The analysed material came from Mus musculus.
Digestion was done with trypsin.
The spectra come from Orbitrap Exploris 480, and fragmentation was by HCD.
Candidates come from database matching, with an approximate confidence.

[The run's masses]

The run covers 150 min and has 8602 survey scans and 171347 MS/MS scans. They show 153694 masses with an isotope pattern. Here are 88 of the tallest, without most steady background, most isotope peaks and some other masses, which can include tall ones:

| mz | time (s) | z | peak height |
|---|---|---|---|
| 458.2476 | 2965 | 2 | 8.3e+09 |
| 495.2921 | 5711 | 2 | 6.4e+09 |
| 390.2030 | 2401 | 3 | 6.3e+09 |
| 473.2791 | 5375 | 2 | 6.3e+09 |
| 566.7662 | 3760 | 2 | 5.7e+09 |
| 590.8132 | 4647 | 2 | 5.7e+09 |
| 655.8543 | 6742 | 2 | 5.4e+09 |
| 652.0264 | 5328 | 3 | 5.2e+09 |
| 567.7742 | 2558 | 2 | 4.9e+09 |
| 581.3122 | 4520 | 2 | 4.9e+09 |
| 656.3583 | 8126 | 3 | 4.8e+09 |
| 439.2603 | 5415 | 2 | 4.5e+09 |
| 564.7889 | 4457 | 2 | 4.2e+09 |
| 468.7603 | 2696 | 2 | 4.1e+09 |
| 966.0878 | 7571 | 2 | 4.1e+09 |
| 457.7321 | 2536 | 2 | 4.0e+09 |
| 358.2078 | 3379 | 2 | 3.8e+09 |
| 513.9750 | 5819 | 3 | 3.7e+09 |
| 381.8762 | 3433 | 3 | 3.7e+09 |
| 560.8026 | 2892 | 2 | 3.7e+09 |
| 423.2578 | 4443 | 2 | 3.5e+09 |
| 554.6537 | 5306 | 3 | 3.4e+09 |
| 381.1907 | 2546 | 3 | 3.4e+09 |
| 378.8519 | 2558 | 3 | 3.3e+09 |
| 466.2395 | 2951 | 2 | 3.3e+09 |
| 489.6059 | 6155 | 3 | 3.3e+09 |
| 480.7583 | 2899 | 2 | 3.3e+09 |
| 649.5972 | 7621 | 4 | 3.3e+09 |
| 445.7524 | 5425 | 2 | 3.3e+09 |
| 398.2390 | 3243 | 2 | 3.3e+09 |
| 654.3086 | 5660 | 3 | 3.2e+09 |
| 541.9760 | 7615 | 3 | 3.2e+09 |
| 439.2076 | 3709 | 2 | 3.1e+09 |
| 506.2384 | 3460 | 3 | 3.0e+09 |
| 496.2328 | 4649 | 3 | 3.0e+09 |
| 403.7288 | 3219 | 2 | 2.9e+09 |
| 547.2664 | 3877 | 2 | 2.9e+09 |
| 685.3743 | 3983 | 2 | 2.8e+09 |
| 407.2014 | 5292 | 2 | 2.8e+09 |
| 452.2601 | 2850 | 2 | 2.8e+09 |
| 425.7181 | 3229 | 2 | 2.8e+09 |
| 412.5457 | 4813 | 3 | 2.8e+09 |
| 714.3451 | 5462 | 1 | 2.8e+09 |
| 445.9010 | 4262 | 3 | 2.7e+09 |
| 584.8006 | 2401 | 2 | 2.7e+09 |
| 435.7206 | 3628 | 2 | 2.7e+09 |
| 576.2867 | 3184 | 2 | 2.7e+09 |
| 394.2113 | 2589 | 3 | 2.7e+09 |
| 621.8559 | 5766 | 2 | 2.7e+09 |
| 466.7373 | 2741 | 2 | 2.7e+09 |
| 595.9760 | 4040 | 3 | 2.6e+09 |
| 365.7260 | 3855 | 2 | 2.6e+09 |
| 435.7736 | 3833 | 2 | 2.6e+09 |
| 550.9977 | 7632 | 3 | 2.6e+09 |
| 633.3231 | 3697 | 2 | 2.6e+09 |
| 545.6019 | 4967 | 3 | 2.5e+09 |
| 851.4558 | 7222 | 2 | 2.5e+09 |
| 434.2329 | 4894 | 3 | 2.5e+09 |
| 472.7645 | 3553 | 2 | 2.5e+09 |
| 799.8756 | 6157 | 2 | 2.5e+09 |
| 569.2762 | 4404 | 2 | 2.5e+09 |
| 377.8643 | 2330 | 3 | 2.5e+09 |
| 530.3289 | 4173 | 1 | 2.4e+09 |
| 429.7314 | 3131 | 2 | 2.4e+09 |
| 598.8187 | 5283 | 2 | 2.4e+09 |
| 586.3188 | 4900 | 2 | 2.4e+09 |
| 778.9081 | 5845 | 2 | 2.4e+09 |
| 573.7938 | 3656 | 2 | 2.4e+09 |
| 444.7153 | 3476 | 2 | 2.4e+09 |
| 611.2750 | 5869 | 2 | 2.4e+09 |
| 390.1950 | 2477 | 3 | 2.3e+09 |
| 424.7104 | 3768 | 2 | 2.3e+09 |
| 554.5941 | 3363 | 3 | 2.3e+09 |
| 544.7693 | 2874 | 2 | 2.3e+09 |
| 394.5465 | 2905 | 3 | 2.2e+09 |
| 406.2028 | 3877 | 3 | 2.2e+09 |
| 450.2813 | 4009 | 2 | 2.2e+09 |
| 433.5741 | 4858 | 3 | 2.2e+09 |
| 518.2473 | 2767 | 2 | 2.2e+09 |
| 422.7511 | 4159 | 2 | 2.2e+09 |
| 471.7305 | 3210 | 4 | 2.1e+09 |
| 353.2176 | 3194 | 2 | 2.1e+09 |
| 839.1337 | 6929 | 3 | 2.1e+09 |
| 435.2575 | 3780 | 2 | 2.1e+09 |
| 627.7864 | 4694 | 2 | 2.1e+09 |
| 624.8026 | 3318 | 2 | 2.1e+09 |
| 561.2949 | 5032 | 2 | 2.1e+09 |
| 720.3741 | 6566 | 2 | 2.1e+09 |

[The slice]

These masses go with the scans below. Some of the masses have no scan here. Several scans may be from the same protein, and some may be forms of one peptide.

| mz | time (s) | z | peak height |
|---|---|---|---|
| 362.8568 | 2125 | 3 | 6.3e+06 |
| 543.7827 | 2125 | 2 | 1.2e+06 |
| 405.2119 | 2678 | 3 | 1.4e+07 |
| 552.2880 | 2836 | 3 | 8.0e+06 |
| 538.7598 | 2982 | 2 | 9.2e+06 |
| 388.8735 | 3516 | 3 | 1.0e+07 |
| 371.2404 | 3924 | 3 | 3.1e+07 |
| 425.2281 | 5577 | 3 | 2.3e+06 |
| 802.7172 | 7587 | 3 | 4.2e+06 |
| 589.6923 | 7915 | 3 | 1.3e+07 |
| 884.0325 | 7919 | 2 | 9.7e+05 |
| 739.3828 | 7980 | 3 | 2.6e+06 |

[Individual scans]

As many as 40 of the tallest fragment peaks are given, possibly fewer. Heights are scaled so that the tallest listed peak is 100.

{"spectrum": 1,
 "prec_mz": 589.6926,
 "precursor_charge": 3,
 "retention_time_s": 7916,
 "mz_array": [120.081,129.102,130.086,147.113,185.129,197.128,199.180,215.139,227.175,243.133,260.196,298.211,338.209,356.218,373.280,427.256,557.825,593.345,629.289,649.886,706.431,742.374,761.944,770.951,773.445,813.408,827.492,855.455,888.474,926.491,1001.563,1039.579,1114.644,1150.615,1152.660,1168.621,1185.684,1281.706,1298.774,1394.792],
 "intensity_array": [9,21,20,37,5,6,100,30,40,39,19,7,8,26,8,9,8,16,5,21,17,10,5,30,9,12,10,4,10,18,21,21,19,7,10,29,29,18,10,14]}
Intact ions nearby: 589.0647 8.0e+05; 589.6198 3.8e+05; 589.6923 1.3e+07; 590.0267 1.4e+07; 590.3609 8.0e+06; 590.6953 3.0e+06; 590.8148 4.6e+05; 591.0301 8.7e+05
First choice: LLELLALLDREDILK (0.99)
Identified fragments: 199.180 is a2, 227.175 is b2, 243.133 is int. LE, 147.113 is y1, 770.951 is y13²⁺, 215.139 is int. LE-CO, 1185.684 is y10, 356.218 is b3, 1001.563 is y8, 649.886 is y11²⁺, 129.102 is y1-H2O, 130.086 is y1-NH3, 260.196 is y2, 1114.644 is y9, 706.431 is y12²⁺, 593.345 is y10²⁺, 1394.792 is b12, 1298.774 is y11, 888.474 is y7, 827.492 is y14²⁺, 427.256 is int. ELLA, 773.445 is y6, 373.280 is y3, 557.825 is y9²⁺, 338.209 is b3-H2O, 298.211 is int. LLA, 761.944 is y13-H2O²⁺, 185.129 is int. LA

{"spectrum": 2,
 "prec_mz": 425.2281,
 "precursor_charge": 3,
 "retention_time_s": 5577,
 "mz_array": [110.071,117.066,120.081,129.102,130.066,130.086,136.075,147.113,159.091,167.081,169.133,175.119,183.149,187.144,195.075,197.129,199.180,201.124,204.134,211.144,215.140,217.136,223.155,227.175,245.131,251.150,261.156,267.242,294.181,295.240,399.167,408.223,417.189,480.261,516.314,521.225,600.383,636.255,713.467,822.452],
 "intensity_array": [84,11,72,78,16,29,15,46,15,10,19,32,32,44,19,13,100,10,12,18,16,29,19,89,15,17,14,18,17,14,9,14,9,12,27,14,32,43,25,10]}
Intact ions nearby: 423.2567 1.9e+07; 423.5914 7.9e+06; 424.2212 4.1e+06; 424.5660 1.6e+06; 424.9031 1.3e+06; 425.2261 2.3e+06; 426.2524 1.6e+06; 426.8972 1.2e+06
First choice: no reliable match

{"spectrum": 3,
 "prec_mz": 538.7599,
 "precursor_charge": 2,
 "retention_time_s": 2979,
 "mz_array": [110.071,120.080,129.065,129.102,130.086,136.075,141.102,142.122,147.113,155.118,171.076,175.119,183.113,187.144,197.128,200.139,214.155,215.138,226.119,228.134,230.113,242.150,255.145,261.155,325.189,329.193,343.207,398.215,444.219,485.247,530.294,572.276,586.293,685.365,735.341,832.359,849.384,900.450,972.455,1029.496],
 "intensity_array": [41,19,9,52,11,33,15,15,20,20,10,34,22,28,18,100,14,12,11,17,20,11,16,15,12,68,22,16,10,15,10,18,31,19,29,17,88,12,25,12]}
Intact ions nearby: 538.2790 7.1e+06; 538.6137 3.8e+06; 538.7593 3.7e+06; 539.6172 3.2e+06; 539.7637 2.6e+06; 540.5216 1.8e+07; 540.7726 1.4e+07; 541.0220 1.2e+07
First choice: NINYQDGPR (0.99)
Identified fragments: 200.139 is a2, 849.384 is y7, 329.193 is y3, 175.119 is y1, 136.075 is Y immonium, 735.341 is y6, 572.276 is y5, 228.134 is b2, 832.359 is y7-NH3, 255.145 is y2-NH3, 444.219 is y4
Likely interfering peptide: LTQIQESQVTSHNK (3+, m/z 538.28): 147.113 is y1, 215.138 is b2, 261.155 is y2, 398.215 is y3, 485.247 is y4, 586.293 is y5, 685.365 is y6, 900.450 is y8, 1029.496 is y9

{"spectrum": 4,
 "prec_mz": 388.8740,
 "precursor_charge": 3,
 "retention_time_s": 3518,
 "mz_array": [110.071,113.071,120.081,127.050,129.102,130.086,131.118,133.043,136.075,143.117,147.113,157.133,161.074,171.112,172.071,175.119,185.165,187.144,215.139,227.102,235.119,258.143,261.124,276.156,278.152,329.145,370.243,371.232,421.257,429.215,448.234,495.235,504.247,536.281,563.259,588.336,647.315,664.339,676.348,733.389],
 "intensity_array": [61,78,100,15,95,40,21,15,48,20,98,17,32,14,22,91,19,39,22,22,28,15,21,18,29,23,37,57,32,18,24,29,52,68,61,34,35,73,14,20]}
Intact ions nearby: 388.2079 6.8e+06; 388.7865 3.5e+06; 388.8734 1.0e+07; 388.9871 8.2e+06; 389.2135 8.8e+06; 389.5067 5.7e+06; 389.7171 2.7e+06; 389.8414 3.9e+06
First choice: LGNFTKPEMK (0.99)
Identified fragments: 120.081 is F immonium, 147.113 is y1, 129.102 is y1-H2O, 504.247 is y4, 130.086 is y1-NH3, 278.152 is y2, 261.124 is y2-NH3, 143.117 is a2, 733.389 is y6, 171.112 is b2

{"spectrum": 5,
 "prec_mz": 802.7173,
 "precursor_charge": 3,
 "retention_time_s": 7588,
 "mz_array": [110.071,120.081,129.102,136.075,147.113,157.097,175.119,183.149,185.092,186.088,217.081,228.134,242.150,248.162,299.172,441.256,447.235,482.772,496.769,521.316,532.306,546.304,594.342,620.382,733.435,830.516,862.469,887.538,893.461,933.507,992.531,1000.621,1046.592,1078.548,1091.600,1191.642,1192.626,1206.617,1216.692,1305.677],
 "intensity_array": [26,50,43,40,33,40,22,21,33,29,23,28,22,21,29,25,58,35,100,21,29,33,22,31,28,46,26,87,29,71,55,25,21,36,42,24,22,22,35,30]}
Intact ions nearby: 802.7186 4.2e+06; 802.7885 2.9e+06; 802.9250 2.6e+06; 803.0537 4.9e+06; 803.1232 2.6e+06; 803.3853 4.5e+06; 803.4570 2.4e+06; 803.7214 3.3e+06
First choice: SPEEDGKDTLQC[Carbamidomethyl]IAEMLQITK (0.90)
Identified fragments: 933.507 is y8, 129.102 is y1-H2O, 157.097 is a2, 147.113 is y1, 185.092 is b2, 862.469 is y7, 1206.617 is y10, 248.162 is y2, 1046.592 is y9
Likely interfering peptide: VPFIHVGNQVVSELGPIVQFVK (3+, m/z 802.79): 594.342 is b5, 830.516 is y7, 887.538 is y8, 992.531 is b9, 1000.621 is y9, 1091.600 is b10, 1216.692 is y11

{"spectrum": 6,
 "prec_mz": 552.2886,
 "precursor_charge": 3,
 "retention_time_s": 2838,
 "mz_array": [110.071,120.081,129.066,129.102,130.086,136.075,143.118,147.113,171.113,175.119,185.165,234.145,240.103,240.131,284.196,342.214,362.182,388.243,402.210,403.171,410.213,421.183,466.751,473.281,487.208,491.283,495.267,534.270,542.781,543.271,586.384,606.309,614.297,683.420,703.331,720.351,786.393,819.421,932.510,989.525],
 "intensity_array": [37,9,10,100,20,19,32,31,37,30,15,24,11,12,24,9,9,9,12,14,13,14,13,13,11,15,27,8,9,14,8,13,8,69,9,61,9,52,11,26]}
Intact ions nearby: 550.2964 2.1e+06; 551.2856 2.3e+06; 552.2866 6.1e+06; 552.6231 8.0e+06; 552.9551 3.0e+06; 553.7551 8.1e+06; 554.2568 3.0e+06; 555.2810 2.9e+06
First choice: QQNQESEKPLQVAR (0.60) or something else (0.40)
Identified fragments: 683.420 is y6, 175.119 is y1, 473.281 is y4, 342.214 is y6²⁺

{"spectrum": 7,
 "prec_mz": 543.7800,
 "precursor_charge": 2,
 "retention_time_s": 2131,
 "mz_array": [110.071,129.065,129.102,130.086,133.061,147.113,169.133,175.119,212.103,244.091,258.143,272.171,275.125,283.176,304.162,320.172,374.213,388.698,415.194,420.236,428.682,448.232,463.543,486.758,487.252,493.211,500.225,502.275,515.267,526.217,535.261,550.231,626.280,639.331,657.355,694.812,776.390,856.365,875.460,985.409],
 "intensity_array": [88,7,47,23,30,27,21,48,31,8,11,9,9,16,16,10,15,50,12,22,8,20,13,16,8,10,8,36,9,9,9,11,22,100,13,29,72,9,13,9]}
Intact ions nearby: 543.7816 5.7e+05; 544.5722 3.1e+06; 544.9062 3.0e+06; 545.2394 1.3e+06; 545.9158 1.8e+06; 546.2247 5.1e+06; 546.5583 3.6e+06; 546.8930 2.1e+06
First choice: GGPVHHQAQR (0.99)
Identified fragments: 639.331 is y5, 110.071 is H immonium, 776.390 is y6, 388.698 is y6²⁺, 175.119 is y1, 502.275 is y4, 212.103 is b3, 420.236 is a5, 448.232 is b5, 486.758 is y8²⁺, 374.213 is y3, 875.460 is y7, 320.172 is y5²⁺, 275.125 is int. HH, 515.267 is y9²⁺, 535.261 is prec-NH3²⁺

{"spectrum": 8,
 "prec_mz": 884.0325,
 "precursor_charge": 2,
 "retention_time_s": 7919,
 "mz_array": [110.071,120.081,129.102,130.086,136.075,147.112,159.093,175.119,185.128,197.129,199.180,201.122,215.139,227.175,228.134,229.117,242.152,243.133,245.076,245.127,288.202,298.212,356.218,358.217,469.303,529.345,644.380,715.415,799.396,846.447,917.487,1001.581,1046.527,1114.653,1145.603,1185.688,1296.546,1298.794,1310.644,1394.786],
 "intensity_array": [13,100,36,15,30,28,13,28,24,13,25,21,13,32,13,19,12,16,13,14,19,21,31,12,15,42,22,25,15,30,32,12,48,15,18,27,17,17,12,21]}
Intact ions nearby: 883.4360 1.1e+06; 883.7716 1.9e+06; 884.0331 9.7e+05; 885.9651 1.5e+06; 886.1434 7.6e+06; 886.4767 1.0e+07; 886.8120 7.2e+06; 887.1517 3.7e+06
Same neutral mass as scan 1, at another charge and at about the same time. Shared peaks include scan 1's b2, b3, b12, y1, y8, y9, y10 and y11.
First choice: LLELLALLDREDILK (0.99)
Identified fragments: 129.102 is y1-H2O, 227.175 is b2, 356.218 is b3, 147.112 is y1, 1185.688 is y10, 199.180 is a2, 1394.786 is b12, 1298.794 is y11, 1114.653 is y9, 130.086 is y1-NH3, 469.303 is b4, 1001.581 is y8
Likely interfering peptide: LALADAGDTVEDANFVEAMADAGILR (3+, m/z 883.43): 175.119 is y1, 185.128 is b2, 288.202 is y2, 298.212 is b3, 529.345 is y5, 715.415 is y7, 846.447 is y8, 917.487 is y9, 1046.527 is y10, 1145.603 is y11

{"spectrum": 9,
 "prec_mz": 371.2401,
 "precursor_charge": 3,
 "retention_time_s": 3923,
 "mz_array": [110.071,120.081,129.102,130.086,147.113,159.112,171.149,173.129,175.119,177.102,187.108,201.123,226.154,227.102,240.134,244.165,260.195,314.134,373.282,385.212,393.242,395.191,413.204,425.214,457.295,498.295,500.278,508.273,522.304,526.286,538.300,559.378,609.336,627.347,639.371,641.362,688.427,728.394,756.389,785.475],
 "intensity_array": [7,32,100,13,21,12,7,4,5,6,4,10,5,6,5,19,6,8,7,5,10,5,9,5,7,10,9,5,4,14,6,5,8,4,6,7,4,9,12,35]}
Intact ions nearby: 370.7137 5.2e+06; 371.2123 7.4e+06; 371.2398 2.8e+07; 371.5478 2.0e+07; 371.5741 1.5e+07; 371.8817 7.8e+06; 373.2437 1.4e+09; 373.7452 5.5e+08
First choice: VVKPESVLIK (0.99)
Identified fragments: 129.102 is y1-H2O, 785.475 is y7, 147.113 is y1, 526.286 is int. PESVL, 130.086 is y1-NH3, 393.242 is y7²⁺, 413.204 is int. PESV, 314.134 is int. PES, 171.149 is a2, 373.282 is y3, 457.295 is y8²⁺, 260.195 is y2, 639.371 is int. PESVLI, 559.378 is y5, 688.427 is y6

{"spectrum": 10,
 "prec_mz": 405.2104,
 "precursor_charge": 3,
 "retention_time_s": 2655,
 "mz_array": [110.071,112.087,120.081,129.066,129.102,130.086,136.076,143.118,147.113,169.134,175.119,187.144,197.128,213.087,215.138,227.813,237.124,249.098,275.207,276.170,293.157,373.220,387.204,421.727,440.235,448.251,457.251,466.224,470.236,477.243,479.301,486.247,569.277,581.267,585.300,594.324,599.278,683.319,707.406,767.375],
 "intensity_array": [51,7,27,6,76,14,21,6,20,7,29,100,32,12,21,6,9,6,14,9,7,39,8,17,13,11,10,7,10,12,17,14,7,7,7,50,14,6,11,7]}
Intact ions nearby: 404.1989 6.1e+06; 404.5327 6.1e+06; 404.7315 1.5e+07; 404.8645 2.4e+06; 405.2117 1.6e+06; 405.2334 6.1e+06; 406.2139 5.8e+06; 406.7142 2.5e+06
First choice: ELETRPDPTR (0.99)
Identified fragments: 373.220 is y3, 175.119 is y1, 215.138 is a2, 421.727 is y7²⁺, 486.247 is y8²⁺, 477.243 is y8-H2O²⁺, 470.236 is y4-H2O, 276.170 is y2, 585.300 is y5, 112.087 is R-NH3 immonium, 293.157 is y5²⁺

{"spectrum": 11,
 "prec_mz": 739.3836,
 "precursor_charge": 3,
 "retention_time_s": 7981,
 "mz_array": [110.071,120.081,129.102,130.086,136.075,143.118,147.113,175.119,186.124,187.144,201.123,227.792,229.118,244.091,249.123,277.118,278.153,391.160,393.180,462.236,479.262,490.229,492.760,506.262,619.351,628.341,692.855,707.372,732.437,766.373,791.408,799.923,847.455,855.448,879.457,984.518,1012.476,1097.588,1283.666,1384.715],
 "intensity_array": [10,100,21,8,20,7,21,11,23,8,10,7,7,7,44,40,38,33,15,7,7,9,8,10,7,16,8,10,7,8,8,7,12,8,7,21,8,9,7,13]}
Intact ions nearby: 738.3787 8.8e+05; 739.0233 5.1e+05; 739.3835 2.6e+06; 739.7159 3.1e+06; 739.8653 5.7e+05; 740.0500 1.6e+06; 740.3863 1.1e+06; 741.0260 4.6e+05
First choice: FENVQTLTDAIHDIIIDMK (0.90)
Identified fragments: 120.081 is F immonium, 249.123 is a2, 277.118 is b2, 278.153 is y2, 391.160 is b3, 147.113 is y1, 984.518 is y8, 129.102 is y1-H2O, 393.180 is y3, 1384.715 is y12, 847.455 is y7, 110.071 is H immonium, 201.123 is int. DI-CO, 506.262 is y4, 1097.588 is y9, 490.229 is b4, 791.408 is y14-NH3²⁺, 130.086 is y1-NH3, 692.855 is y12²⁺, 855.448 is y15-NH3²⁺, 492.760 is y8²⁺, 462.236 is a4, 479.262 is int. IHDI, 799.923 is y14²⁺, 229.118 is int. DI, 1283.666 is y11, 244.091 is int. EN, 619.351 is y5, 732.437 is y6

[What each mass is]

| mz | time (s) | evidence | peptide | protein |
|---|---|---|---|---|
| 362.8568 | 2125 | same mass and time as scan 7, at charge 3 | GGPVHHQAQR | Elavl1 |
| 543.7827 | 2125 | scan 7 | GGPVHHQAQR | Elavl1 |
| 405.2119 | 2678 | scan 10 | ELETRPDPTR | Myd88 |
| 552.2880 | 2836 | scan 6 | QQNQESEKPLQVAR (uncertain) | Myd88, if the peptide is right |
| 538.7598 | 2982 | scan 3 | NINYQDGPR | Ubac2 |
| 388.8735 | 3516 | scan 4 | LGNFTKPEMK | Inpp5f |
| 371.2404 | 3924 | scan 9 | VVKPESVLIK | Sympk |
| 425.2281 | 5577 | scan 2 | unknown | - |
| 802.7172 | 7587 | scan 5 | SPEEDGKDTLQC[Carbamidomethyl]IAEMLQITK | Inpp5f |
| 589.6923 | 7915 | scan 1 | LLELLALLDREDILK | Myd88 |
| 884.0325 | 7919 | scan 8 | LLELLALLDREDILK | Myd88 |
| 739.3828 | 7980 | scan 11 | FENVQTLTDAIHDIIIDMK | Inpp5f |

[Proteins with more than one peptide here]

- Scans 1, 8 and 10: 2 peptides of Myeloid differentiation primary response protein MyD88 (Myd88, P22366). These scans cover residues 63-72 and 89-103 of its 296 residues. Scan 6 may belong here too.
- Scans 4, 5 and 11: 3 peptides of Phosphatidylinositide phosphatase SAC2 (Inpp5f, Q8CDA1). These scans cover residues 419-437, 714-734 and 803-812 of its 1132 residues.